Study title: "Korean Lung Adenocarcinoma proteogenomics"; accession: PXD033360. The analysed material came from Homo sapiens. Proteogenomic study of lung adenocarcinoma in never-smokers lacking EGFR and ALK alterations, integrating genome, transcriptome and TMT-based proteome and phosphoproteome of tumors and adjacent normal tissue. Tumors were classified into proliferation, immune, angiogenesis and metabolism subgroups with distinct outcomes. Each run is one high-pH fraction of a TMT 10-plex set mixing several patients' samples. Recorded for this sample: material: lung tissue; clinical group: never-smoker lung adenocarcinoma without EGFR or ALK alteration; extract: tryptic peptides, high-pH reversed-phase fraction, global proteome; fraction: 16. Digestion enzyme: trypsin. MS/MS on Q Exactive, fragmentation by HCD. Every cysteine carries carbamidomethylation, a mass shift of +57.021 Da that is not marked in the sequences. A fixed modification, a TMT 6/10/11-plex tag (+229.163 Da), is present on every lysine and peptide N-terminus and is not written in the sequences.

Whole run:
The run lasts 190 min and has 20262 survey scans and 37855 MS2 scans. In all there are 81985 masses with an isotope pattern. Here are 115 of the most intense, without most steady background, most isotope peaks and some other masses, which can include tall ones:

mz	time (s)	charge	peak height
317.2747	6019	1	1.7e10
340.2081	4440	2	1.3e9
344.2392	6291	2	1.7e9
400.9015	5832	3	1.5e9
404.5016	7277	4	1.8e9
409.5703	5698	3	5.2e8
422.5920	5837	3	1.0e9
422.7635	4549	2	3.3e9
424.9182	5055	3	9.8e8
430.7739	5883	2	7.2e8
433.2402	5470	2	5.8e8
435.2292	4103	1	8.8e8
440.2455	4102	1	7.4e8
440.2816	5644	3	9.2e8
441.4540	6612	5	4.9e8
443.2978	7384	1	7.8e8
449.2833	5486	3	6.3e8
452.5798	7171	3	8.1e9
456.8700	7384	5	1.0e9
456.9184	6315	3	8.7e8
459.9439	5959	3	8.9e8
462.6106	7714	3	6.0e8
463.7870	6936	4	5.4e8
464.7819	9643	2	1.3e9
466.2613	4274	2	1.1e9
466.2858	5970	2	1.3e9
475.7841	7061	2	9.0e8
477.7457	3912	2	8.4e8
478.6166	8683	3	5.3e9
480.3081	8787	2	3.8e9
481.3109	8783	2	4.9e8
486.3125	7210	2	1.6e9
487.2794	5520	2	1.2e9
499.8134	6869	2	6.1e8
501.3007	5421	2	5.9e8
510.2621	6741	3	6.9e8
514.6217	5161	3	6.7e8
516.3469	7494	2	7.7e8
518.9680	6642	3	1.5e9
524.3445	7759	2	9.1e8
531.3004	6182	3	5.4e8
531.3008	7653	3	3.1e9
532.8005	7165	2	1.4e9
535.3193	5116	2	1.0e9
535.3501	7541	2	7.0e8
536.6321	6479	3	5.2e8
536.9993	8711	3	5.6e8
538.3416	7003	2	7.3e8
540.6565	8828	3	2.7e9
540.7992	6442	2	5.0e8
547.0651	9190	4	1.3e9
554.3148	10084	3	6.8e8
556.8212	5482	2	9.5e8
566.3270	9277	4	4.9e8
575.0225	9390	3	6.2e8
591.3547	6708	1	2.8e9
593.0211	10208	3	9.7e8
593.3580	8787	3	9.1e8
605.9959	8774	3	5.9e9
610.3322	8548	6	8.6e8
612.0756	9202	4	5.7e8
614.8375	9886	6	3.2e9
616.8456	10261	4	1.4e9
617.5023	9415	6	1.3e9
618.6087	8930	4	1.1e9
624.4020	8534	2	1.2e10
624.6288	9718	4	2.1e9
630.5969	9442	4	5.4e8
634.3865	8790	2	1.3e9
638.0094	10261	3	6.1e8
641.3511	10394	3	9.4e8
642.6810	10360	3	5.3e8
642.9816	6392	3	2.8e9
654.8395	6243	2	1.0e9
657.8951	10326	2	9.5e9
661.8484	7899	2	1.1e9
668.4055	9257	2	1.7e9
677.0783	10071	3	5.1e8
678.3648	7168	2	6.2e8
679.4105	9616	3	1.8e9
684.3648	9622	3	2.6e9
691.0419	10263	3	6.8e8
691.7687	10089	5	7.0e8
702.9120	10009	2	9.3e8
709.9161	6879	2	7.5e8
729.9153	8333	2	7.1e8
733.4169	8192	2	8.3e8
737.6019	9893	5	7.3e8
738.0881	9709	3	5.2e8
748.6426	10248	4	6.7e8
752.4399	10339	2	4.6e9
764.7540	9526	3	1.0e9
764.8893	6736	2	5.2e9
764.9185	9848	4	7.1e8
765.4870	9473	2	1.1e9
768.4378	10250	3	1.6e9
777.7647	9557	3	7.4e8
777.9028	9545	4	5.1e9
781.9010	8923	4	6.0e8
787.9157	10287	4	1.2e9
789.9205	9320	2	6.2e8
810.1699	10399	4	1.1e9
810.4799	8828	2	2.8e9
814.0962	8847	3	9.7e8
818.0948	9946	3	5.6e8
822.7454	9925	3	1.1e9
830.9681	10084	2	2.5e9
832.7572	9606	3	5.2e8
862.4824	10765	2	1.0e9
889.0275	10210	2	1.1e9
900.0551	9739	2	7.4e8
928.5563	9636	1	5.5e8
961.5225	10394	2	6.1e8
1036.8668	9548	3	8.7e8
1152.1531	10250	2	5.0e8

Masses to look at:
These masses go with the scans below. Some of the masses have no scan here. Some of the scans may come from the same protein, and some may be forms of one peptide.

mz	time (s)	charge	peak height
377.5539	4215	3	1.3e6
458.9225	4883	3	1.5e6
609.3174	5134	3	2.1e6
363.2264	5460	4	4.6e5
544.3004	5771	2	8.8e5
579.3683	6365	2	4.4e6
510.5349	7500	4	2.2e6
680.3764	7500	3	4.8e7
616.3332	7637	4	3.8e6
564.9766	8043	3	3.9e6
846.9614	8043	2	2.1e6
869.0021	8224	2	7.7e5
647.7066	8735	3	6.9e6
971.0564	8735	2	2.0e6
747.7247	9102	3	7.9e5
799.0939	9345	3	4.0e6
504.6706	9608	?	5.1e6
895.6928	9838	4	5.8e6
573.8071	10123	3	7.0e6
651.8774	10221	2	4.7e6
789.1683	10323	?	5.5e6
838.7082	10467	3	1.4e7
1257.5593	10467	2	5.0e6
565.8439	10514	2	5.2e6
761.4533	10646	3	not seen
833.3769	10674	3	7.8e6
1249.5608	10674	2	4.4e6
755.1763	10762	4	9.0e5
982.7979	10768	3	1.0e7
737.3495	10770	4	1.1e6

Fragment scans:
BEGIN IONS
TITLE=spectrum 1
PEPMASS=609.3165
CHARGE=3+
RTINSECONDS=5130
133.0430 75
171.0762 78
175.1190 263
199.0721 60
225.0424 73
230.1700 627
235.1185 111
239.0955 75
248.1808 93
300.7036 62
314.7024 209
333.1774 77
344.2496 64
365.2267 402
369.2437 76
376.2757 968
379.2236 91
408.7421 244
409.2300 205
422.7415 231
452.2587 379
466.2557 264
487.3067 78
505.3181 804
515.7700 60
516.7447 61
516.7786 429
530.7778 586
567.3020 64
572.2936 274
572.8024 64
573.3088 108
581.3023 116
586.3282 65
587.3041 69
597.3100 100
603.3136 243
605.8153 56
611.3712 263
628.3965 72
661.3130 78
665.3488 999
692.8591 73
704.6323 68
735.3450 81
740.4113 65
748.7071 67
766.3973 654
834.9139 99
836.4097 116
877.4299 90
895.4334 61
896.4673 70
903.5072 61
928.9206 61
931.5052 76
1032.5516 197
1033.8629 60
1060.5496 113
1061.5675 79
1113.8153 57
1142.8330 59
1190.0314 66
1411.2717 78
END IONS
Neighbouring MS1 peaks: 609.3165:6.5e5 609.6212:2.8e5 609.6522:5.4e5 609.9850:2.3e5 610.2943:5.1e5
Annotated peaks: 133.0430 [imm C(cam)], 230.1700 [intact tag], 314.7024 [b3 2+], 333.1774 [y3 2+], 376.2757 [y1], 379.2236 [b4 2+], 422.7415 [b5 2+], 466.2557 [b6 2+], 487.3067 [y2-H2O], 505.3181 [y2], 530.7778 [b7 2+], 572.2936 [b8-H2O 2+], 581.3023 [b8 2+], 603.3136 [p-H2O 3+], 611.3712 [b3-NH3], 628.3965 [b3], 661.3130 [b9 2+], 665.3488 [y3], 740.4113 [b4-NH3], 766.3973 [y4], 877.4299 [y5-H2O], 895.4334 [y5], 903.5072 [a6], 931.5052 [b6], 1032.5516 [a7], 1060.5496 [b7]
Top candidate: RIEESSETCEK, very high, 99%
From: Tyrosine-protein kinase Fer (FER, P16591)

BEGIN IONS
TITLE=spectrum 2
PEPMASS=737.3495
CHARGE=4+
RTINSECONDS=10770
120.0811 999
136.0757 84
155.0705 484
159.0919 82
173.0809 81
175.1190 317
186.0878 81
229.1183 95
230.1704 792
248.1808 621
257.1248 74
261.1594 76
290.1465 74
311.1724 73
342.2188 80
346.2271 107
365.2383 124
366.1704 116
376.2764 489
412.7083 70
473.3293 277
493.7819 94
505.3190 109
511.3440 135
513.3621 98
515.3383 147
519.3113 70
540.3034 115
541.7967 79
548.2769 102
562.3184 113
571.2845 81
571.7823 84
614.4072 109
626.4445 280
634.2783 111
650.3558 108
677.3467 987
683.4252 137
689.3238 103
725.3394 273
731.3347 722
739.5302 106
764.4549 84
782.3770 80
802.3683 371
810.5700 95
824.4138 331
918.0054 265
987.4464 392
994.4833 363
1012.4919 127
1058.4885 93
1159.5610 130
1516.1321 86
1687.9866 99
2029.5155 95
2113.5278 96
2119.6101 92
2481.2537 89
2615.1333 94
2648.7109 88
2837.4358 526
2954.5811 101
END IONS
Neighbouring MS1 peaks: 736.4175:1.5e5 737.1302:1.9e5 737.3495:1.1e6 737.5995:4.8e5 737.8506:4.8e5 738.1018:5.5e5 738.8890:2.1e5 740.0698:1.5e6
Annotated peaks: 120.0811 [imm F], 175.1190 [y1], 186.0878 [internal GQ], 229.1183 [internal VE], 230.1704 [intact tag], 257.1248 [internal AGQ], 261.1594 [internal FL], 290.1465 [y2], 366.1704 [y6 2+], 562.3184 [b3], 634.2783 [y5], 677.3467 [b4], 731.3347 [y6], 802.3683 [y7], 824.4138 [b5], 987.4464 [y9], 994.4833 [b7-H2O], 1012.4919 [b7], 1058.4885 [y10], 1159.5610 [b8]
Top candidate: FGQDFSTFLEAGVEMAGQAPSQEDR, very high, 99%
From: Talin-1 (TLN1, Q9Y490)

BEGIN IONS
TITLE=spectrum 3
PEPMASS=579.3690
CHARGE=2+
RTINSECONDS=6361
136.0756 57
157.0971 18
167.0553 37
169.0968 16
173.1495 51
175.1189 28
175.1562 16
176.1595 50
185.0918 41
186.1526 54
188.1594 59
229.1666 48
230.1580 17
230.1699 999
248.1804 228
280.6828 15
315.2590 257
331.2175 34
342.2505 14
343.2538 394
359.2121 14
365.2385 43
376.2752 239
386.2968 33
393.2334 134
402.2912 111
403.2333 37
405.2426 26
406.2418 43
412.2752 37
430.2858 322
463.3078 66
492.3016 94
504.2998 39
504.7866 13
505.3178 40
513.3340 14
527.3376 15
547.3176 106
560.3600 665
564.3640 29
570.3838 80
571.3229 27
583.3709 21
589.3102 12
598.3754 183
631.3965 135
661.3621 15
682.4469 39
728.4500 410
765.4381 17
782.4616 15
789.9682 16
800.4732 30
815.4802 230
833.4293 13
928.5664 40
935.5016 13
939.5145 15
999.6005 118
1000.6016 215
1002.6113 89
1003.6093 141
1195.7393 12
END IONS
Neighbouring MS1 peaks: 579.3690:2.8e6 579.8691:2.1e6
Annotated peaks: 157.0971 [internal SP-CO], 169.0968 [internal PA], 185.0918 [internal SP], 230.1699 [intact tag], 315.2590 [a1], 343.2538 [b1], 376.2752 [y1], 402.2912 [a2], 412.2752 [b2-H2O], 430.2858 [b2], 463.3078 [y2], 527.3376 [b3], 560.3600 [y3], 570.3838 [a4], 598.3754 [b4], 631.3965 [y4], 728.4500 [y5], 782.4616 [b6], 815.4802 [y6]
Top candidate: LSPAPSK, very high, 99%
From: Nuclear factor NF-kappa-B p105 subunit (NFKB1, P19838)

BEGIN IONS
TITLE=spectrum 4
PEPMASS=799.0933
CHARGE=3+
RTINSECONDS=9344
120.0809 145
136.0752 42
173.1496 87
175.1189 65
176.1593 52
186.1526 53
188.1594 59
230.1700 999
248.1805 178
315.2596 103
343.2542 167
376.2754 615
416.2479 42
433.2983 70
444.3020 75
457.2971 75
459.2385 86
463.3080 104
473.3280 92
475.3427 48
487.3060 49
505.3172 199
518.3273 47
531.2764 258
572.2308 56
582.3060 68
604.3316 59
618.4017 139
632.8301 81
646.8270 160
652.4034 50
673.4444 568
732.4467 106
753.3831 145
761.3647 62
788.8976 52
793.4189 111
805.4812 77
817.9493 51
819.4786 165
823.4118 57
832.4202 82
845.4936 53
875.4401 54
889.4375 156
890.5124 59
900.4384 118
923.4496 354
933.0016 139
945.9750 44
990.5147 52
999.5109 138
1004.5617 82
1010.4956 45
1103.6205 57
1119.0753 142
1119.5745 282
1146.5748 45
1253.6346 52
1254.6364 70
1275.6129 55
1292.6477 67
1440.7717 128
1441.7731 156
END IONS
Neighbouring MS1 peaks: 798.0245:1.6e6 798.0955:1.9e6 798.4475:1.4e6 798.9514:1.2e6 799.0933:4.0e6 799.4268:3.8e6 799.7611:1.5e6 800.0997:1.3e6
Annotated peaks: 120.0809 [imm F], 230.1700 [intact tag], 376.2754 [y1], 416.2479 [b1], 459.2385 [b5 2+], 487.3060 [y2-H2O], 505.3172 [y2], 531.2764 [b2], 582.3060 [b7 2+], 604.3316 [a3], 618.4017 [y3], 646.8270 [b8 2+], 732.4467 [y4], 753.3831 [b10 2+], 761.3647 [b4], 788.8976 [b11 2+], 793.4189 [p-NH3 3+], 817.9493 [y12 2+], 819.4786 [y5], 823.4118 [b12-H2O 2+], 832.4202 [b12 2+], 889.4375 [b13 2+], 890.5124 [y6], 900.4384 [b5-NH3], 933.0016 [y14 2+], 945.9750 [b14 2+], 990.5147 [y15 2+], 999.5109 [b6-NH3], 1004.5617 [y7], 1010.4956 [b15 2+], 1103.6205 [y8], 1146.5748 [b7-NH3], 1275.6129 [b8-NH3], 1292.6477 [b8]
Top candidate: WDTERVFEVNASNLEK, very high, 99%
From: Leucine--tRNA ligase, cytoplasmic (LARS1, Q9P2J5)

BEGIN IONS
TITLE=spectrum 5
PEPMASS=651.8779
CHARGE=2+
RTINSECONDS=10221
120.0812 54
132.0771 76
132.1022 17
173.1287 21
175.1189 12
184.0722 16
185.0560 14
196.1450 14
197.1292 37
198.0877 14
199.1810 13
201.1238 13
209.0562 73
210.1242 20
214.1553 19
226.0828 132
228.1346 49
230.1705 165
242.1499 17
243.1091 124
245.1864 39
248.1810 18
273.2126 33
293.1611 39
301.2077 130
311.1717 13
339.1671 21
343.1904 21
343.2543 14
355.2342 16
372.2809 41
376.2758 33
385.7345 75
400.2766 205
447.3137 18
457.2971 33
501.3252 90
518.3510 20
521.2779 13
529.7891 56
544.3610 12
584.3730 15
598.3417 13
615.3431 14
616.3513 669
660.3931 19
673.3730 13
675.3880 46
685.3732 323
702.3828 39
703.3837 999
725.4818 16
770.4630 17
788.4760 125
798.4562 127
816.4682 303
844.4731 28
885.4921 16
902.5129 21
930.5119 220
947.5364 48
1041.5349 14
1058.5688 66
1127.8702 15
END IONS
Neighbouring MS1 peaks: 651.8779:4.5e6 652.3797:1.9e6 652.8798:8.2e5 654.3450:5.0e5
Annotated peaks: 132.1022 [y1], 173.1287 [internal VT-CO], 201.1238 [internal VT], 214.1553 [internal QL-CO], 228.1346 [internal IN], 230.1705 [intact tag], 242.1499 [internal QL], 243.1091 [internal NQ], 245.1864 [y2], 273.2126 [a1], 301.2077 [b1], 355.2342 [y3-H2O], 372.2809 [a2], 400.2766 [b2], 501.3252 [b3], 598.3417 [b4-H2O], 616.3513 [b4], 675.3880 [a5], 685.3732 [b5-H2O], 703.3837 [b5], 788.4760 [a6], 798.4562 [b6-H2O], 816.4682 [b6], 902.5129 [a7], 930.5119 [b7], 1041.5349 [b8-NH3], 1058.5688 [b8]
Top candidate: AVTDSINQLI, very high, 99%
From: Talin-1 (TLN1, Q9Y490)

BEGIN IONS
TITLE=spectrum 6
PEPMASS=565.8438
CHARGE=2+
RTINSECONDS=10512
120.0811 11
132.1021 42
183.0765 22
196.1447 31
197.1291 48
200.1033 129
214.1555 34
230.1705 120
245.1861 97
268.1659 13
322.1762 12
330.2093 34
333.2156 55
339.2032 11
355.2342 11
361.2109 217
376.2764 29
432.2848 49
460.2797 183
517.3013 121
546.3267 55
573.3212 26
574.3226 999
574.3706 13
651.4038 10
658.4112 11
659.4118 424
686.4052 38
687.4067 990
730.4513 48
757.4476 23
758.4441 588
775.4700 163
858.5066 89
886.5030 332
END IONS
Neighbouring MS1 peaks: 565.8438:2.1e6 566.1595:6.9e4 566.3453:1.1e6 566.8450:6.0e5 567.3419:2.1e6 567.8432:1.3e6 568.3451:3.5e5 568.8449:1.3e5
Annotated peaks: 132.1021 [y1], 200.1033 [internal AQ], 230.1705 [intact tag], 245.1861 [y2], 333.2156 [a1], 355.2342 [y3-H2O], 361.2109 [b1], 432.2848 [a2], 460.2797 [b2], 517.3013 [b3], 546.3267 [a4], 574.3226 [b4], 659.4118 [a5], 687.4067 [b5], 730.4513 [a6], 758.4441 [b6], 858.5066 [a7], 886.5030 [b7]
Top candidate: MVGGIAQII, very high, 99%
From: Talin-1 (TLN1, Q9Y490)

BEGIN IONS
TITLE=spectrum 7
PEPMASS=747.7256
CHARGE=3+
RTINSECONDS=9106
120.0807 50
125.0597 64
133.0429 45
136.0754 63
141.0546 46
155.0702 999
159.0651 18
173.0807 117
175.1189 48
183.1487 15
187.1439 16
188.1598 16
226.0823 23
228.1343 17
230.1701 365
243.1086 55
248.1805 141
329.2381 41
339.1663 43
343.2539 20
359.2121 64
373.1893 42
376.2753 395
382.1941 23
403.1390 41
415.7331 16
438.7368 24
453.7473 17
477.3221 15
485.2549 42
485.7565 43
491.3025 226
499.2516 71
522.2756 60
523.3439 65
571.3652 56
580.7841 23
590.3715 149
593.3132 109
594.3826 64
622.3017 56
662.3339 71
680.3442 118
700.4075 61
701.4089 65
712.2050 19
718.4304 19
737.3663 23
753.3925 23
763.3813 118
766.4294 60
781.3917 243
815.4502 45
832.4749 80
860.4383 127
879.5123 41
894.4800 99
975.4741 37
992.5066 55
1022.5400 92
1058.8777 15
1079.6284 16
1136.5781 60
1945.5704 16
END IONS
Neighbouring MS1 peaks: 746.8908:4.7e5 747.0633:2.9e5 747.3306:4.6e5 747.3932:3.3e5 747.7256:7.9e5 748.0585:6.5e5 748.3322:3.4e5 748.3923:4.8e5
Annotated peaks: 133.0429 [imm C(cam)], 136.0754 [imm Y], 228.1343 [internal NL], 230.1701 [intact tag], 243.1086 [internal QN], 359.2121 [b1], 376.2753 [y1], 403.1390 [internal CNQ], 491.3025 [y2], 522.2756 [b2], 590.3715 [y3], 593.3132 [b3], 662.3339 [b4-H2O], 680.3442 [b4], 701.4089 [y4-NH3], 718.4304 [y4], 753.3925 [a5], 763.3813 [b5-H2O], 781.3917 [b5], 815.4502 [y5-NH3], 832.4749 [y5], 894.4800 [b6], 975.4741 [y6-NH3], 992.5066 [y6], 1022.5400 [b7], 1136.5781 [b8]
Top candidate: EYASTLQNLCNQVDK, very high, 99%
From: Tyrosine-protein kinase Fer (FER, P16591)

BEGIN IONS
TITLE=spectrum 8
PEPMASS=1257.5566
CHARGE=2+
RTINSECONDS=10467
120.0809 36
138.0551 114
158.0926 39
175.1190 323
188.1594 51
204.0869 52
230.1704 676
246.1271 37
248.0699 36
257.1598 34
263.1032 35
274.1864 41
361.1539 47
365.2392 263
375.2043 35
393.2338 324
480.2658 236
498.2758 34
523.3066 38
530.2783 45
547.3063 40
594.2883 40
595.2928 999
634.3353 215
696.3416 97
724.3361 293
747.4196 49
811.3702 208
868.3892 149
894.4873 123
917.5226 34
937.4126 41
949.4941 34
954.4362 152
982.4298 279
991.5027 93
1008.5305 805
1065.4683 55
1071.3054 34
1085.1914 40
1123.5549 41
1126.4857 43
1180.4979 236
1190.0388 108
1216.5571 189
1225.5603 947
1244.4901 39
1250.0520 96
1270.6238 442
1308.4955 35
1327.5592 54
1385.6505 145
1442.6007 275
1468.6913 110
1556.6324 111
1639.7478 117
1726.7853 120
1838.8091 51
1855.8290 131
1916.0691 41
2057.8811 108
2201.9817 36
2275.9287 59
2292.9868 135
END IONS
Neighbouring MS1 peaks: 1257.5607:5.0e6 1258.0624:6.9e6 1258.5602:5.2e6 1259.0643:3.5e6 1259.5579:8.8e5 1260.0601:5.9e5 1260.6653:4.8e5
Annotated peaks: 120.0809 [imm F], 158.0926 [y1-NH3], 175.1190 [y1], 230.1704 [intact tag], 248.0699 [internal SC], 257.1598 [y2-NH3], 263.1032 [internal DF], 274.1864 [y2], 361.1539 [internal ISC], 365.2392 [a1], 375.2043 [internal NFI], 393.2338 [b1], 480.2658 [b2], 530.2783 [y4-NH3], 547.3063 [y4], 595.2928 [b3], 634.3353 [y5], 696.3416 [a4], 724.3361 [b4], 747.4196 [y6], 811.3702 [b5], 868.3892 [b6], 894.4873 [y7], 954.4362 [a7], 982.4298 [b7], 991.5027 [y8-NH3], 1008.5305 [y8], 1065.4683 [b8-CH4SO], 1123.5549 [y9], 1180.4979 [b9-CH4SO], 1225.5603 [p-CH4SO 2+], 1244.4901 [b9], 1270.6238 [y10], 1327.5592 [b10-CH4SO], 1385.6505 [y11], 1442.6007 [b11-CH4SO], 1468.6913 [y12-CH4SO], 1556.6324 [b12-CH4SO], 1639.7478 [y14-CH4SO], 1726.7853 [y15-CH4SO], 1855.8290 [y16-CH4SO], 2057.8811 [y18-CH4SO]
Top candidate: YSDESGNM[+15.9949]DFDNFISCLVR, very high, 99%
From: Calpain small subunit 1 (CAPNS1, P04632)

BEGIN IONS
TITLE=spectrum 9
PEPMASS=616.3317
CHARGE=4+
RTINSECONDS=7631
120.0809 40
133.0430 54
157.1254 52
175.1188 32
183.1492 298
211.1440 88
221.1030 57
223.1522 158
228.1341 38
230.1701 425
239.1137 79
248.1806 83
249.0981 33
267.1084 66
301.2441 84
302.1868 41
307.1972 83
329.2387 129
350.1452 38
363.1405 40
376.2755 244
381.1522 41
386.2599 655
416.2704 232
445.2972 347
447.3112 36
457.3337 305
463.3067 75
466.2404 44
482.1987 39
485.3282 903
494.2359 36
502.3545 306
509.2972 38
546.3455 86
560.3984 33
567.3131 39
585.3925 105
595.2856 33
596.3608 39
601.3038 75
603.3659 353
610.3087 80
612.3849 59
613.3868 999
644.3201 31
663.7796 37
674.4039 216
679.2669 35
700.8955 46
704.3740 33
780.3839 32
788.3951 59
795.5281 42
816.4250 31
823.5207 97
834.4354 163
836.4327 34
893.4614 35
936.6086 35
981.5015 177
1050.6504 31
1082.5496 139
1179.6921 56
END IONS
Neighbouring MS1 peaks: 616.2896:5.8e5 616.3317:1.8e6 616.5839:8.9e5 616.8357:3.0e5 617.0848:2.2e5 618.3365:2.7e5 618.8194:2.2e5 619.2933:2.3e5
Annotated peaks: 120.0809 [imm F], 133.0430 [imm C(cam)], 183.1492 [internal PI-CO], 211.1440 [internal PI], 221.1030 [internal HT-H2O], 223.1522 [y2-H2O 2+], 228.1341 [internal VQ], 230.1701 [intact tag], 239.1137 [internal HT], 249.0981 [internal EH-H2O], 267.1084 [internal EH], 301.2441 [a1], 329.2387 [b1], 363.1405 [internal NEH-H2O], 376.2755 [y1], 381.1522 [internal NEH], 386.2599 [b2], 445.2972 [y2-H2O], 457.3337 [a3], 463.3067 [y2], 482.1987 [internal NEHT], 485.3282 [b3], 494.2359 [internal LNEH], 546.3455 [y3-CH4SO], 567.3131 [internal PILNE], 585.3925 [a4], 596.3608 [b4-NH3], 603.3659 [y4-CH4SO], 613.3868 [b4], 674.4039 [y5-CH4SO], 700.8955 [b11-NH3 2+], 704.3740 [internal PILNEH], 795.5281 [a6], 823.5207 [b6], 834.4354 [y6-CH4SO], 936.6086 [b7], 981.5015 [y7-CH4SO], 1050.6504 [b8], 1082.5496 [y8-CH4SO], 1179.6921 [b9]
Top candidate: VGVQPILNEHTFCAGM[+15.9949]SK, high, 90%
From: Haptoglobin (HP, P00738)

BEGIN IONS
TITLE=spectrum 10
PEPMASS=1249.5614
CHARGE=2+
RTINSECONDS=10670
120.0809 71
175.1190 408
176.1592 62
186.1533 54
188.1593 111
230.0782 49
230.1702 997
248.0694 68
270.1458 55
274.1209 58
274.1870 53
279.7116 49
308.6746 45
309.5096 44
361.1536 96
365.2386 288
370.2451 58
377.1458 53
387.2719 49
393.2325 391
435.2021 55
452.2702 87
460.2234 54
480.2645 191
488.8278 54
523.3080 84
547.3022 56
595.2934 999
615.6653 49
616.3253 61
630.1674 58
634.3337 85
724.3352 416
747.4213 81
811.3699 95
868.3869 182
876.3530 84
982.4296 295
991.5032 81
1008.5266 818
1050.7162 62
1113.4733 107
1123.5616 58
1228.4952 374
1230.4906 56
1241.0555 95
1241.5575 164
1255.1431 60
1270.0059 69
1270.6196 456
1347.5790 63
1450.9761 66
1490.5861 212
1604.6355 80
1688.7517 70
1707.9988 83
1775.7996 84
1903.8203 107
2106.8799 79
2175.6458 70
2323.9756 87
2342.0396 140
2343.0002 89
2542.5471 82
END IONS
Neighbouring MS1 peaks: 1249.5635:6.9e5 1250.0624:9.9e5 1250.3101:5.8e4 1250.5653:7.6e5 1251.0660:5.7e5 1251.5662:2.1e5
Compared with scan 8, the neutral mass is about 15.99 Da lighter. Recurring here: scan 8's y1, y2, y4, y5, y6, y8, y9 and y10. Shifted by that mass: that scan's b9 to 1228.4952.
Annotated peaks: 120.0809 [imm F], 175.1190 [y1], 230.0782 [internal DN], 230.1702 [intact tag], 248.0694 [internal SC], 274.1209 [internal CL], 274.1870 [y2], 361.1536 [internal ISC], 365.2386 [a1], 370.2451 [y3-NH3], 377.1458 [internal FDN], 387.2719 [y3], 393.2325 [b1], 452.2702 [a2], 460.2234 [internal SCLV], 480.2645 [b2], 547.3022 [y4], 595.2934 [b3], 616.3253 [y5-H2O], 634.3337 [y5], 724.3352 [b4], 747.4213 [y6], 811.3699 [b5], 868.3869 [b6], 982.4296 [b7], 991.5032 [y8-NH3], 1008.5266 [y8], 1113.4733 [b8], 1123.5616 [y9], 1228.4952 [b9], 1241.0555 [p-NH3 2+], 1241.5575 [p-NH3 2+ isotope], 1270.6196 [y10], 1490.5861 [b11], 1604.6355 [b12], 1903.8203 [y16]
Top candidate: YSDESGNMDFDNFISCLVR, very high, 99%
From: Calpain small subunit 1 (CAPNS1, P04632)

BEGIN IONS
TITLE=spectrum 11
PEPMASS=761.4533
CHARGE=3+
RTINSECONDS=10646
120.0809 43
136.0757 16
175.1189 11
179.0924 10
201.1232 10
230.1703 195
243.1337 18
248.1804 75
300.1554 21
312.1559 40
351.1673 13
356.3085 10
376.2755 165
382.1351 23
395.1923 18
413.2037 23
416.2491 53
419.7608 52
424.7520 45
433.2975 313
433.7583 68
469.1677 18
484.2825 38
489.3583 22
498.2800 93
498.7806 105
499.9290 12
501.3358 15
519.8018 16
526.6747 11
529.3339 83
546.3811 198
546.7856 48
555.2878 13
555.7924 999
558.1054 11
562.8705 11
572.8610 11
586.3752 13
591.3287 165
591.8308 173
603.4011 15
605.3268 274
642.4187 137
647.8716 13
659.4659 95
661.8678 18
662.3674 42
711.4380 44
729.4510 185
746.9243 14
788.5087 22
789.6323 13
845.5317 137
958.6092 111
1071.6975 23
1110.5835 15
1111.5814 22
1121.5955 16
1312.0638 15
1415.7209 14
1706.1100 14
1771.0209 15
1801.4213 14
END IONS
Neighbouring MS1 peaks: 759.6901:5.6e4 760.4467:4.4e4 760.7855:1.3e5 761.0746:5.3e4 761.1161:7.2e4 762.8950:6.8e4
Annotated peaks: 201.1232 [internal LS], 230.1703 [intact tag], 243.1337 [internal EL], 300.1554 [internal LGE], 376.2755 [y1], 382.1351 [internal HED], 416.2491 [b1], 424.7520 [b5-H2O 2+], 433.2975 [y2], 433.7583 [b5 2+], 469.1677 [internal SHED], 498.2800 [b6 2+], 498.7806 [b6 2+ isotope], 501.3358 [a2], 529.3339 [b2], 546.3811 [y3], 546.7856 [b7-H2O 2+], 555.7924 [b7 2+], 605.3268 [b8 2+], 642.4187 [b3], 659.4659 [y4], 661.8678 [b9 2+], 662.3674 [b9 2+ isotope], 711.4380 [b4-H2O], 729.4510 [b4], 746.9243 [b11 2+], 788.5087 [y5], 845.5317 [y6], 958.6092 [y7], 1071.6975 [y8], 1110.5835 [b7], 1111.5814 [b7 isotope]
Top candidate: WILSHEDVILGELLGK as its M+2 isotope, very high, 99%
From: Tyrosine-protein kinase Fer (FER, P16591)

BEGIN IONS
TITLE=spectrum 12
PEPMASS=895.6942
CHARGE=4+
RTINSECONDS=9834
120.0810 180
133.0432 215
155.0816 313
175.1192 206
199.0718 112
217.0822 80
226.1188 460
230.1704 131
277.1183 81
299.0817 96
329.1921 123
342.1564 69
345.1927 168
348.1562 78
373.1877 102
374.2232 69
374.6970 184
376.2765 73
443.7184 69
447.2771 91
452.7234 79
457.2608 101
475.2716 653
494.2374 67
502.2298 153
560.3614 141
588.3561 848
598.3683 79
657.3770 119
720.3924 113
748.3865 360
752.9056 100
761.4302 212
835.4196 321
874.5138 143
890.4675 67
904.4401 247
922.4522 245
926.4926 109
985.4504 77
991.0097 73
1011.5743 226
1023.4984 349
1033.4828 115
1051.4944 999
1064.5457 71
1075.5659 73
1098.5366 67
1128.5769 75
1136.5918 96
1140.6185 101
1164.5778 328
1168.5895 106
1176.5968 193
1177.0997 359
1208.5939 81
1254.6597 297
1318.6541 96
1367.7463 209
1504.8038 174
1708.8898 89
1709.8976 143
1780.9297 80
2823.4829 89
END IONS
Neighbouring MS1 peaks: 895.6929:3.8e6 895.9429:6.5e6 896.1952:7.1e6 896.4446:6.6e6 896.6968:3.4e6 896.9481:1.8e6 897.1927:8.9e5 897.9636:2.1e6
Annotated peaks: 120.0810 [imm F], 133.0432 [imm C(cam)], 155.0816 [internal PG], 175.1192 [y1], 199.0718 [internal SE-H2O], 217.0822 [internal SE], 226.1188 [internal PGA], 230.1704 [intact tag], 277.1183 [internal FE], 342.1564 [internal GFH], 348.1562 [internal AFE], 373.1877 [internal PGAF], 374.2232 [b2], 447.2771 [a3], 457.2608 [b3-H2O], 475.2716 [b3], 494.2374 [internal HLNE], 502.2298 [internal PGAFE], 560.3614 [a4], 588.3561 [b4], 598.3683 [y5-CH4SO], 720.3924 [a5], 748.3865 [b5], 761.4302 [y6-CH4SO], 835.4196 [b6], 874.5138 [y7-CH4SO], 904.4401 [b7-H2O], 922.4522 [b7], 1011.5743 [y8-CH4SO], 1023.4984 [a8], 1033.4828 [b8-H2O], 1051.4944 [b8], 1075.5659 [y8], 1140.6185 [y9-CH4SO], 1164.5778 [b9], 1176.5968 [y21-CH4SO 2+], 1177.0997 [y21-CH4SO 2+ isotope], 1208.5939 [y21 2+], 1254.6597 [y10-CH4SO], 1318.6541 [b11], 1367.7463 [y11-CH4SO], 1504.8038 [y12-CH4SO], 1708.8898 [y14-CH4SO], 1709.8976 [y14-CH4SO isotope]
Top candidate: SGTICSSELPGAFEAAGFHLNEHLYNM[+15.9949]IIR, high, 90%
From: Calpain small subunit 1 (CAPNS1, P04632)

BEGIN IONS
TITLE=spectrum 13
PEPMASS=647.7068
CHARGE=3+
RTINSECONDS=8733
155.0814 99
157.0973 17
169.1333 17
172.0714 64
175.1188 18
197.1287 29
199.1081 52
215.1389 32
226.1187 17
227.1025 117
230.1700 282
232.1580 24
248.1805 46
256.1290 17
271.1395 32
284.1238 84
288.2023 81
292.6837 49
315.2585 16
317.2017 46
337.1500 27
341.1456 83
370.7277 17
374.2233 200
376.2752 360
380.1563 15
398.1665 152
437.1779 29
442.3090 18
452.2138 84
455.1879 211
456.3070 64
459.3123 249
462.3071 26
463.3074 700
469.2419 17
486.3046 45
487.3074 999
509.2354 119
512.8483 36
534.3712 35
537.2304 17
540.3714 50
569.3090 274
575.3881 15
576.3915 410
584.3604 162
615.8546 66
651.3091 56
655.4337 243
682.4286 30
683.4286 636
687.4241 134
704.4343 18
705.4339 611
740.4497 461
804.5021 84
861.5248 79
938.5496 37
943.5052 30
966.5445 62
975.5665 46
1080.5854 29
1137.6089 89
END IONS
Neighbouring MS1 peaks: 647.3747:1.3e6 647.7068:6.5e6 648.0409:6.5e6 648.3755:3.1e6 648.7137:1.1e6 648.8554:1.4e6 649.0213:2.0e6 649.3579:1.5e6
Annotated peaks: 155.0814 [internal GP], 157.0973 [internal VG], 169.1333 [internal PV-CO], 172.0714 [internal NG], 197.1287 [internal PV], 199.1081 [internal PE-CO], 227.1025 [internal PE], 230.1700 [intact tag], 232.1580 [y2 2+], 271.1395 [internal NGV], 284.1238 [internal GPE], 317.2017 [b1], 341.1456 [internal PEN], 374.2233 [b2], 376.2752 [y1], 398.1665 [internal GPEN], 459.3123 [a3], 463.3074 [y2], 487.3074 [b3], 576.3915 [y3], 584.3604 [b4], 655.4337 [a5], 683.4286 [b5], 687.4241 [y4-H2O], 705.4339 [y4], 740.4497 [b6], 804.5021 [y5], 861.5248 [y6], 938.5496 [a8], 966.5445 [b8], 975.5665 [y7], 1080.5854 [b9], 1137.6089 [b10]
Top candidate: SGLPVGPENGVELSK, very high, 99%
From: Signal recognition particle receptor subunit alpha (SRPRA, P08240)

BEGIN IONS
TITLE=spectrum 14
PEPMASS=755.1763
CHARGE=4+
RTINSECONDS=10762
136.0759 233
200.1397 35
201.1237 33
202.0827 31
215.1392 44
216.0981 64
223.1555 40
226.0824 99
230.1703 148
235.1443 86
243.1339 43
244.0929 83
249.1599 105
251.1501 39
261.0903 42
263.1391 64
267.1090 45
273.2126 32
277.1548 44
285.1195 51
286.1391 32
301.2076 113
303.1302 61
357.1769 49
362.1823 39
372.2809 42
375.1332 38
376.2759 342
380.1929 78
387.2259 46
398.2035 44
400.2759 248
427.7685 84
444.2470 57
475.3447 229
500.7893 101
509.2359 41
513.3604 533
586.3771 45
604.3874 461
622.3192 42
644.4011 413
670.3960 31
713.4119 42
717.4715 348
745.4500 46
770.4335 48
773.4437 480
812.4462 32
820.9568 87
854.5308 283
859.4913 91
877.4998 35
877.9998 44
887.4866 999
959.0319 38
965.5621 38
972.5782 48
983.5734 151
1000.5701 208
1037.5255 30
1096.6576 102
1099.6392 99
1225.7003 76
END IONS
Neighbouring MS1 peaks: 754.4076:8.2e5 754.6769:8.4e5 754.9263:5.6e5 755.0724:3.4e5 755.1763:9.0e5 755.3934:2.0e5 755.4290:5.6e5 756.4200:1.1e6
Annotated peaks: 136.0759 [imm Y], 201.1237 [internal SL], 202.0827 [internal NS], 215.1392 [internal LT], 216.0981 [internal TN], 223.1555 [internal HI-CO], 226.0824 [internal EN-H2O], 230.1703 [intact tag], 235.1443 [internal VY-CO], 243.1339 [internal LE], 244.0929 [internal EN], 249.1599 [internal YL-CO], 251.1501 [internal HI], 261.0903 [internal ME], 263.1391 [internal VY], 267.1090 [internal EH], 273.2126 [a1], 277.1548 [internal YL], 285.1195 [internal TNS-H2O], 301.2076 [b1], 303.1302 [internal TNS], 357.1769 [internal ENI], 362.1823 [internal LEH-H2O], 372.2809 [a2], 375.1332 [internal MEN], 376.2759 [y1], 380.1929 [internal LEH], 400.2759 [b2], 427.7685 [y5 2+], 475.3447 [y2], 509.2359 [internal ELEH], 513.3604 [b3], 586.3771 [y3-H2O], 604.3874 [y3], 644.4011 [b4], 713.4119 [y10 2+], 717.4715 [y4], 745.4500 [a5], 770.4335 [y11 2+], 773.4437 [b5], 812.4462 [y12-NH3 2+], 820.9568 [y12 2+], 854.5308 [y5], 859.4913 [a6], 877.4998 [y13 2+], 877.9998 [y13 2+ isotope], 887.4866 [b6], 959.0319 [y14 2+], 965.5621 [y6-H2O], 972.5782 [a7], 983.5734 [y6], 1000.5701 [b7], 1096.6576 [y7], 1099.6392 [b8], 1225.7003 [y8]
Top candidate: AVLMENIVYLTNSLELEHIEVK as its M+2 isotope, very high, 99%
From: Leucine--tRNA ligase, cytoplasmic (LARS1, Q9P2J5)

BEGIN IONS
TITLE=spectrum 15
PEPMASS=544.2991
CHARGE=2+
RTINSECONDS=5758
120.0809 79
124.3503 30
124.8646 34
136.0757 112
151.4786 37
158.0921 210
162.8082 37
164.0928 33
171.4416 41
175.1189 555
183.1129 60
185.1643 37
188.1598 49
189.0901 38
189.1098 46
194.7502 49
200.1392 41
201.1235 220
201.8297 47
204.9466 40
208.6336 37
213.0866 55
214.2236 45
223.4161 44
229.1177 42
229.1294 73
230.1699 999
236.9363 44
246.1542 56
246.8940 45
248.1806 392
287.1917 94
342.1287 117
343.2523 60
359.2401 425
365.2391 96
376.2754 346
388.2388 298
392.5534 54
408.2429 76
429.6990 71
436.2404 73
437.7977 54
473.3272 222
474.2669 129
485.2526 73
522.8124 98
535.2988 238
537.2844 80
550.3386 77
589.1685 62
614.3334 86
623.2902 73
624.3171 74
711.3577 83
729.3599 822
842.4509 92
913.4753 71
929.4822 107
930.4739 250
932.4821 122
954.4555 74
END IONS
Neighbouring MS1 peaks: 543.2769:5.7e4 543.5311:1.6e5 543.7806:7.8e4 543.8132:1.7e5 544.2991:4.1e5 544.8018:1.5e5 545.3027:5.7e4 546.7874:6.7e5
Annotated peaks: 158.0921 [y1-NH3], 175.1189 [y1], 229.1294 [y2-NH3], 230.1699 [intact tag], 246.1542 [y2], 287.1917 [b1], 342.1287 [internal PQ[+0.9840]D], 359.2401 [y3], 388.2388 [b2], 474.2669 [y4], 535.2988 [p-H2O 2+], 614.3334 [b4], 729.3599 [b5], 842.4509 [b6], 913.4753 [b7]
Top candidate: GTPQ[+0.9840]DLAR, very high, 98%
From: Talin-1 (TLN1, Q9Y490)

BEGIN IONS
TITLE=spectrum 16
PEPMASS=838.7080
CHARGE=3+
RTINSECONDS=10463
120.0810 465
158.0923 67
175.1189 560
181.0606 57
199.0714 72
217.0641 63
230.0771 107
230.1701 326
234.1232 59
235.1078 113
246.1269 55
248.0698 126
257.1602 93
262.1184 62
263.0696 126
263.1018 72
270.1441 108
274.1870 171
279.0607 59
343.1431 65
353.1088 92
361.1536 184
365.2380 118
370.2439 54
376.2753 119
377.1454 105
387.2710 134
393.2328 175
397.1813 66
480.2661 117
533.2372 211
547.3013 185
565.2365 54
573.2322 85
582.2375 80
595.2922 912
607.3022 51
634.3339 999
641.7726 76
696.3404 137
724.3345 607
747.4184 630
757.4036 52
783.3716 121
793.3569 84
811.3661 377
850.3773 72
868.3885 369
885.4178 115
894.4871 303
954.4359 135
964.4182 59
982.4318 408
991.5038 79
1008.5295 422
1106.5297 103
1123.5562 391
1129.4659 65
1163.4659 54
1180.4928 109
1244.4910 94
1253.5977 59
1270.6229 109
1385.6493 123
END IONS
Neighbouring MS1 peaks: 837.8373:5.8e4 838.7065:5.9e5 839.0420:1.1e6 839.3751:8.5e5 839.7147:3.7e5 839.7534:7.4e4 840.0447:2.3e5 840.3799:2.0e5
Same neutral mass as scan 8, at another charge and at about the same time. The peaks in common include scan 8's y4, y5, y6, y7, y8, y9, y10 and y11.
Annotated peaks: 120.0810 [imm F], 158.0923 [y1-NH3], 175.1189 [y1], 230.0771 [internal DN], 230.1701 [intact tag], 234.1232 [internal NF-CO], 235.1078 [internal DF-CO], 248.0698 [internal SC], 257.1602 [y2-NH3], 262.1184 [internal NF], 263.0696 [internal M[+15.9949]D], 263.1018 [internal DF], 274.1870 [y2], 343.1431 [internal ISC-H2O], 361.1536 [internal ISC], 365.2380 [a1], 370.2439 [y3-NH3], 377.1454 [internal FDN], 387.2710 [y3], 393.2328 [b1], 480.2661 [b2], 547.3013 [y4], 595.2922 [b3], 634.3339 [y5], 696.3404 [a4], 724.3345 [b4], 747.4184 [y6], 783.3716 [a5], 793.3569 [b5-H2O], 811.3661 [b5], 850.3773 [b6-H2O], 868.3885 [b6], 894.4871 [y7], 954.4359 [a7], 964.4182 [b7-H2O], 982.4318 [b7], 991.5038 [y8-NH3], 1008.5295 [y8], 1106.5297 [y9-NH3], 1123.5562 [y9], 1129.4659 [b8], 1180.4928 [b9-CH4SO], 1244.4910 [b9], 1253.5977 [y10-NH3], 1270.6229 [y10], 1385.6493 [y11]
Top candidate: YSDESGNM[+15.9949]DFDNFISCLVR, very high, 99%
From: Calpain small subunit 1 (CAPNS1, P04632)

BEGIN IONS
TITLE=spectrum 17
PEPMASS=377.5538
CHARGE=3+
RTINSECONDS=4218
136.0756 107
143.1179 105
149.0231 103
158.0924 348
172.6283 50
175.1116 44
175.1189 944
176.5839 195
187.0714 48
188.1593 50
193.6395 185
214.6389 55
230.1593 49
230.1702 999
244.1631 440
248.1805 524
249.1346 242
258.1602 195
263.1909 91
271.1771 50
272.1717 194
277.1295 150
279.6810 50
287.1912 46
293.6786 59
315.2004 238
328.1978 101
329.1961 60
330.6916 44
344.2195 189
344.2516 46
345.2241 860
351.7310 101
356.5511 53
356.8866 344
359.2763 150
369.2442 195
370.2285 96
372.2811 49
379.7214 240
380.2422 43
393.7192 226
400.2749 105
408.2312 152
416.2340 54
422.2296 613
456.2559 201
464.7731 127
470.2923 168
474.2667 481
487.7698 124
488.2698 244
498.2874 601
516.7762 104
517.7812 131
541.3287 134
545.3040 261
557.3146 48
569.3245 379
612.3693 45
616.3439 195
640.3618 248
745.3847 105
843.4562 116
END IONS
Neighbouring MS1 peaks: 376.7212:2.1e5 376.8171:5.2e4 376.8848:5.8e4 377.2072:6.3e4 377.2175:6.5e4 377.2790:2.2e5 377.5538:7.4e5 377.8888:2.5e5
Annotated peaks: 158.0924 [y1-NH3], 175.1189 [y1], 187.0714 [internal EG], 193.6395 [b1 2+], 230.1702 [intact tag], 249.1346 [y7 3+], 258.1602 [b2 2+], 271.1771 [y2-NH3], 293.6786 [b3 2+], 328.1978 [y3-NH3], 329.1961 [b4 2+], 345.2241 [y3], 393.7192 [b5 2+], 422.2296 [b6 2+], 456.2559 [y4-H2O], 474.2667 [y4], 498.2874 [b2-NH3], 545.3040 [y5], 569.3245 [b3-NH3], 616.3439 [y6], 640.3618 [b4-NH3], 745.3847 [y7], 843.4562 [b6]
Top candidate: REAAEGLR, very high, 99%
From: Talin-1 (TLN1, Q9Y490) (or a close relative)

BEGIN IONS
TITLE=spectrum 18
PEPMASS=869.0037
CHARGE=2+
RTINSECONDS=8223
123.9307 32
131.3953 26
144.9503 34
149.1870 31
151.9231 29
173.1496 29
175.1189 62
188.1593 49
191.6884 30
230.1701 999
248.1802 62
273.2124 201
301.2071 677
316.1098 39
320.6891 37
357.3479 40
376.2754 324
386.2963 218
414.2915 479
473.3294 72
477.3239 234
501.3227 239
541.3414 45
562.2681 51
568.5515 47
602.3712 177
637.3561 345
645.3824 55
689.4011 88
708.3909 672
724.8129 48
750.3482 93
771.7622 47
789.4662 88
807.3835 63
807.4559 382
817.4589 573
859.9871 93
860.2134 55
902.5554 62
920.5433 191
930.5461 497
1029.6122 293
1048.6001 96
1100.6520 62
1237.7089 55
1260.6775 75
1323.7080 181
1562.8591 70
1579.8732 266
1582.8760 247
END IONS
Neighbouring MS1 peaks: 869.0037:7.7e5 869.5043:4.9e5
Annotated peaks: 230.1701 [intact tag], 273.2124 [a1], 301.2071 [b1], 376.2754 [y1], 386.2963 [a2], 414.2915 [b2], 473.3294 [a3], 477.3239 [y2], 501.3227 [b3], 602.3712 [b4], 637.3561 [y3], 689.4011 [b5], 708.3909 [y4], 789.4662 [a6], 807.4559 [y5], 817.4589 [b6], 902.5554 [a7], 920.5433 [y6], 930.5461 [b7], 1029.6122 [b8], 1048.6001 [y7], 1100.6520 [b9], 1260.6775 [b10], 1323.7080 [y10]
Top candidate: ALSTSQLVACTK, very high, 99%
From: Talin-1 (TLN1, Q9Y490)

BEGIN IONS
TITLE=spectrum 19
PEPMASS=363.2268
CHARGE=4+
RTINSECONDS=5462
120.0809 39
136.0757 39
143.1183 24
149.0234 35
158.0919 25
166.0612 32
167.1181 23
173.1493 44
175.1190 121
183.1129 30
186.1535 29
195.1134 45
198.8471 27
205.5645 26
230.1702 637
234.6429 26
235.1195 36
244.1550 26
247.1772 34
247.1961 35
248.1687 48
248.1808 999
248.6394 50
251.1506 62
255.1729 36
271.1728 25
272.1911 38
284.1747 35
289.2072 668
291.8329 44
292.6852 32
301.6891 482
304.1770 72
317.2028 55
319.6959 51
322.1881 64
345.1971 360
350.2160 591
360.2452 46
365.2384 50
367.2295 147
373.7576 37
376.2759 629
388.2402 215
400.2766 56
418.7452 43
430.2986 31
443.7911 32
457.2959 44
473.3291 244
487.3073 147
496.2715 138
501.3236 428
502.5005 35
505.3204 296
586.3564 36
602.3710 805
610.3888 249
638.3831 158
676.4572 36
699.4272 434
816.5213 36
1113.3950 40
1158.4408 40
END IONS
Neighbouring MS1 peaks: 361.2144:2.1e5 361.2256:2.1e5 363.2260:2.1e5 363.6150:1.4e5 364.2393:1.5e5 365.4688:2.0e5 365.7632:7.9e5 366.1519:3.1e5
Annotated peaks: 167.1181 [internal PP-CO], 195.1134 [internal PP], 230.1702 [intact tag], 235.1195 [internal HP], 244.1550 [y2-H2O 2+], 251.1506 [internal LH], 292.6852 [y3-H2O 2+], 301.6891 [y3 2+], 322.1881 [internal ALH], 350.2160 [y4 2+], 367.2295 [b5-H2O 2+], 376.2759 [y1], 418.7452 [y5 2+], 473.3291 [a3], 487.3073 [y2-H2O], 501.3236 [b3], 505.3204 [y2], 602.3710 [y3], 699.4272 [y4]
Top candidate: LSALHPPEK, very high, 98%
From: Signal recognition particle receptor subunit alpha (SRPRA, P08240)

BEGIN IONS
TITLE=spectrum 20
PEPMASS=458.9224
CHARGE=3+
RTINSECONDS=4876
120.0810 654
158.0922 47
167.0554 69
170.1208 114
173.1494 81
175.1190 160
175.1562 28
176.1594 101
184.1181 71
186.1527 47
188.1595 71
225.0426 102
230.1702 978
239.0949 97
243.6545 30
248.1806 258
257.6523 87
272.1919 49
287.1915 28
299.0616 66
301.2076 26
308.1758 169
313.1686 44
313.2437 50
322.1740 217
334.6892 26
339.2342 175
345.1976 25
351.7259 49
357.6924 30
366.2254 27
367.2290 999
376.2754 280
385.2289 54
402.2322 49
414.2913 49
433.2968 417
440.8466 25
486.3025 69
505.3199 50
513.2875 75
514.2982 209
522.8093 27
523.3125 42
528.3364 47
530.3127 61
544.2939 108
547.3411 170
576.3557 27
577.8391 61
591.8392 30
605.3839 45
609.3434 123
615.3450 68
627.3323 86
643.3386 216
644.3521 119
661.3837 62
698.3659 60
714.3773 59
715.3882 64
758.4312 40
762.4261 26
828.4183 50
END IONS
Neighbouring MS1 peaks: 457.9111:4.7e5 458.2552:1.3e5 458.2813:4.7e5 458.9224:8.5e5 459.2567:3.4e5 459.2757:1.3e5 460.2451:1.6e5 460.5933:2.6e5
Annotated peaks: 120.0810 [imm F], 184.1181 [b1 2+], 230.1702 [intact tag], 257.6523 [b2 2+], 313.1686 [b3-H2O 2+], 322.1740 [b3 2+], 339.2342 [a1], 357.6924 [b4 2+], 367.2290 [b1], 376.2754 [y1], 433.2968 [y2], 486.3025 [a2], 514.2982 [b2], 530.3127 [y3-NH3], 547.3411 [y3], 615.3450 [a3], 643.3386 [b3], 644.3521 [y4-NH3], 661.3837 [y4], 714.3773 [b4], 715.3882 [y5-NH3], 828.4183 [b5]
Top candidate: HFEANNGK, very high, 99%
From: Leucine--tRNA ligase, cytoplasmic (LARS1, Q9P2J5)

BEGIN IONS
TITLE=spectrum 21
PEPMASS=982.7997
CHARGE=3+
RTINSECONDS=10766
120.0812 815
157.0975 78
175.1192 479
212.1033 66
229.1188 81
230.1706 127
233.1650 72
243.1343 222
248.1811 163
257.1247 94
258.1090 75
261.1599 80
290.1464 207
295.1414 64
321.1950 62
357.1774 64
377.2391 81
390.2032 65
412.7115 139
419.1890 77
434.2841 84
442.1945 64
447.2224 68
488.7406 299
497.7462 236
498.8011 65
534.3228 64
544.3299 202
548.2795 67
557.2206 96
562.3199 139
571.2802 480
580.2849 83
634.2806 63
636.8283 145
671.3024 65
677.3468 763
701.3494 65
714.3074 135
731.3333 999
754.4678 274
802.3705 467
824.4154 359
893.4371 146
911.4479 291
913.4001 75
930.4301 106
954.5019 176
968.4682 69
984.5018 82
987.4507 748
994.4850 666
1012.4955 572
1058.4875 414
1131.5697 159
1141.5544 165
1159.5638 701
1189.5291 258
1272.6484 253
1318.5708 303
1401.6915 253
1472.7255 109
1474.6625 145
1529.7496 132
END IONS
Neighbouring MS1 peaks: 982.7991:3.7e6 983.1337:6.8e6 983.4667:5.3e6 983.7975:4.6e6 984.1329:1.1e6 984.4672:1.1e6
Same neutral mass as scan 2, in a different charge state and at about the same time. The peaks in common include that scan's b8, y1, y2, y5, y6, y7, y9 and y10.
Annotated peaks: 120.0812 [imm F], 157.0975 [internal GV], 175.1192 [y1], 229.1188 [internal VE], 230.1706 [intact tag], 233.1650 [internal FL-CO], 243.1343 [internal LE], 257.1247 [internal AGQ], 258.1090 [internal QE], 261.1599 [internal FL], 290.1464 [y2], 357.1774 [internal EAGV], 377.2391 [b1], 390.2032 [internal FLE], 419.1890 [y3], 442.1945 [internal PSQE], 534.3228 [a3], 557.2206 [internal PSQED], 562.3199 [b3], 634.2806 [y5], 677.3468 [b4], 714.3074 [y6-NH3], 731.3333 [y6], 802.3705 [y7], 824.4154 [b5], 893.4371 [b6-H2O], 911.4479 [b6], 913.4001 [y8-NH3], 930.4301 [y8], 984.5018 [a7], 987.4507 [y9], 994.4850 [b7-H2O], 1012.4955 [b7], 1058.4875 [y10], 1131.5697 [a8], 1141.5544 [b8-H2O], 1159.5638 [b8], 1189.5291 [y11], 1272.6484 [b9], 1318.5708 [y12], 1401.6915 [b10], 1472.7255 [b11], 1474.6625 [y14], 1529.7496 [b12]
Top candidate: FGQDFSTFLEAGVEMAGQAPSQEDR, very high, 99%
From: Talin-1 (TLN1, Q9Y490)

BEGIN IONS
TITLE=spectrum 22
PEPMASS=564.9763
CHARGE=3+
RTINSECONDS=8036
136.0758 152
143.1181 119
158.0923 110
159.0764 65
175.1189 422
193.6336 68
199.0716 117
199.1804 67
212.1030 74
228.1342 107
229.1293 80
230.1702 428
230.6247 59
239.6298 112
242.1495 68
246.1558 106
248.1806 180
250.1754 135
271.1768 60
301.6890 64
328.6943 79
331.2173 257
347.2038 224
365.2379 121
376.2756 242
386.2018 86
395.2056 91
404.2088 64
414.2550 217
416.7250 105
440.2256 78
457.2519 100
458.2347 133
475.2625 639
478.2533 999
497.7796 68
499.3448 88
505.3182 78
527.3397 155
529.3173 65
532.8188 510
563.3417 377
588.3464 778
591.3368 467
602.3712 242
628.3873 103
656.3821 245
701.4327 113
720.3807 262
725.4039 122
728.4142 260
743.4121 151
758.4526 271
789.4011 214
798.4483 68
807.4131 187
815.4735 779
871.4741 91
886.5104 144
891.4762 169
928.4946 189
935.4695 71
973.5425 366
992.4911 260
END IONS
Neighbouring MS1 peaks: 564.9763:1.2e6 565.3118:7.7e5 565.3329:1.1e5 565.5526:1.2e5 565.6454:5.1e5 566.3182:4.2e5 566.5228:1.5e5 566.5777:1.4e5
Annotated peaks: 158.0923 [y1-NH3], 159.0764 [internal SA], 175.1189 [y1], 228.1342 [internal GGL], 229.1293 [y2-NH3], 230.1702 [intact tag], 242.1495 [internal IQ], 246.1558 [y2], 331.2173 [b1], 347.2038 [y3], 414.2550 [b2-CH4SO], 457.2519 [y4-H2O], 458.2347 [y4-NH3], 475.2625 [y4], 478.2533 [b2], 527.3397 [b3-CH4SO], 563.3417 [a3], 588.3464 [y5], 591.3368 [b3], 656.3821 [b4-CH4SO], 701.4327 [y6], 720.3807 [b4], 743.4121 [b5-CH4SO], 758.4526 [y7], 789.4011 [b5-H2O], 798.4483 [y8-NH3], 807.4131 [b5], 815.4735 [y8], 871.4741 [b7-CH4SO], 886.5104 [y9], 928.4946 [b8-CH4SO], 935.4695 [b7], 973.5425 [y10], 992.4911 [b8]
Top candidate: TM[+15.9949]LESAGGLIQTAR, very high, 99%
From: Talin-1 (TLN1, Q9Y490)

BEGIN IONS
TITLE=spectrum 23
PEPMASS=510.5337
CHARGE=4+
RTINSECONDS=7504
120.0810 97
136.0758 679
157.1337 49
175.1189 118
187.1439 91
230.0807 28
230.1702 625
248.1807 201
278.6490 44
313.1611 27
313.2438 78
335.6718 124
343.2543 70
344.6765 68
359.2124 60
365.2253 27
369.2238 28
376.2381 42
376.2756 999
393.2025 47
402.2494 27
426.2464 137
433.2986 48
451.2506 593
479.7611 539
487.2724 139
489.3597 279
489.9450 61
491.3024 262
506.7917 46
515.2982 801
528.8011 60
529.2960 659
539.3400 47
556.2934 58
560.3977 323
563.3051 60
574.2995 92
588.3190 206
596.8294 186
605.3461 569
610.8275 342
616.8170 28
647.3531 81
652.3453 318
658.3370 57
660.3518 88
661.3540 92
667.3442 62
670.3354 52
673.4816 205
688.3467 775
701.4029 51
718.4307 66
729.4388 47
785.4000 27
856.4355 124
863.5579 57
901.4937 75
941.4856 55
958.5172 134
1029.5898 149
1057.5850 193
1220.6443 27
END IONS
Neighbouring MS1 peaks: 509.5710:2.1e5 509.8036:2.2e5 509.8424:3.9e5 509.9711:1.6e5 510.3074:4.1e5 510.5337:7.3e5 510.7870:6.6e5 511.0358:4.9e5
Annotated peaks: 136.0758 [imm Y], 230.1702 [intact tag], 343.2543 [b1], 365.2253 [b4 2+], 376.2756 [y1], 451.2506 [b6 2+], 479.7611 [b7 2+], 491.3024 [y2], 529.2960 [b8 2+], 588.3190 [y3-NH3], 605.3461 [y3], 610.8275 [b9 2+], 652.3453 [b10-H2O 2+], 661.3540 [b10 2+], 701.4029 [y4-NH3], 718.4307 [y4], 729.4388 [b4], 901.4937 [b6], 941.4856 [b7-NH3], 958.5172 [b7], 1029.5898 [a8], 1057.5850 [b8], 1220.6443 [b9]
Top candidate: LRTEGDGVYTLNDK, very high, 99%
From: Haptoglobin (HP, P00738) (or a close relative)

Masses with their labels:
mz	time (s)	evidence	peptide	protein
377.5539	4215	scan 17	REAAEGLR	TLN1 (or a close relative)
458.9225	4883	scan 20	HFEANNGK	LARS1
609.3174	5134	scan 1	RIEESSETCEK	FER
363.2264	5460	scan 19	LSALHPPEK	SRPRA
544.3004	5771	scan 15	GTPQ[+0.9840]DLAR	TLN1
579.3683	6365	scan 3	LSPAPSK	NFKB1
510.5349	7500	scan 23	LRTEGDGVYTLNDK	HP (or a close relative)
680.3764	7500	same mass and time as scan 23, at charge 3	LRTEGDGVYTLNDK	HP (or a close relative)
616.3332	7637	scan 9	VGVQPILNEHTFCAGM[+15.9949]SK	HP
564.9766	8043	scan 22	TM[+15.9949]LESAGGLIQTAR	TLN1
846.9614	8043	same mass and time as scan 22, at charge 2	TM[+15.9949]LESAGGLIQTAR	TLN1
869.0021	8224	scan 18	ALSTSQLVACTK	TLN1
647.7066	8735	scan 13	SGLPVGPENGVELSK	SRPRA
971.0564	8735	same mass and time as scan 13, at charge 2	SGLPVGPENGVELSK	SRPRA
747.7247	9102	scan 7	EYASTLQNLCNQVDK	FER
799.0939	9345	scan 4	WDTERVFEVNASNLEK	LARS1
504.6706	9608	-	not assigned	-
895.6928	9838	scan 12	SGTICSSELPGAFEAAGFHLNEHLYNM[+15.9949]IIR	CAPNS1
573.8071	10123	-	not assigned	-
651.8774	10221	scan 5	AVTDSINQLI	TLN1
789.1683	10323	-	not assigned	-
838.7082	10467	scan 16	YSDESGNM[+15.9949]DFDNFISCLVR	CAPNS1
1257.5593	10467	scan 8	YSDESGNM[+15.9949]DFDNFISCLVR	CAPNS1
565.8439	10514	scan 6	MVGGIAQII	TLN1
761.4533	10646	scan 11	WILSHEDVILGELLGK as its M+2 isotope	FER
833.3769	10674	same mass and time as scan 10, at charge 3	YSDESGNMDFDNFISCLVR	CAPNS1
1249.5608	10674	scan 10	YSDESGNMDFDNFISCLVR	CAPNS1
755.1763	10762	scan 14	AVLMENIVYLTNSLELEHIEVK as its M+2 isotope	LARS1
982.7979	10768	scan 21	FGQDFSTFLEAGVEMAGQAPSQEDR	TLN1
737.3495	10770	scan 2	FGQDFSTFLEAGVEMAGQAPSQEDR	TLN1

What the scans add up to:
- Scans 1, 7 and 11: 3 peptides of Tyrosine-protein kinase Fer (FER, P16591). These scans cover residues 41-55, 336-346 and 556-571 of its 822 residues.
- Scans 2, 5, 6, 15, 17, 18, 21 and 22: 7 peptides of Talin-1 (TLN1, Q9Y490). These scans cover residues 710-721, 891-898, 1262-1269, 1274-1298, 1341-1350, 1605-1618 and 2494-2502 of its 2541 residues. 1 of the peptides could also come from a close relative.
- Scans 4, 14 and 20: 3 peptides of Leucine--tRNA ligase, cytoplasmic (LARS1, Q9P2J5). These scans cover residues 24-39, 958-965 and 1018-1039 of its 1176 residues.
- Scans 8, 10, 12 and 16: 2 peptides of Calpain small subunit 1 (CAPNS1, P04632). These scans cover residues 186-215 and 217-235 of its 268 residues.
- Scans 9 and 23: 2 peptides of Haptoglobin (HP, P00738). These scans cover residues 58-71 and 328-345 of its 406 residues. 1 of the peptides could also come from a close relative.
- Scans 13 and 19: 2 peptides of Signal recognition particle receptor subunit alpha (SRPRA, P08240). These scans cover residues 192-206 and 472-480 of its 638 residues.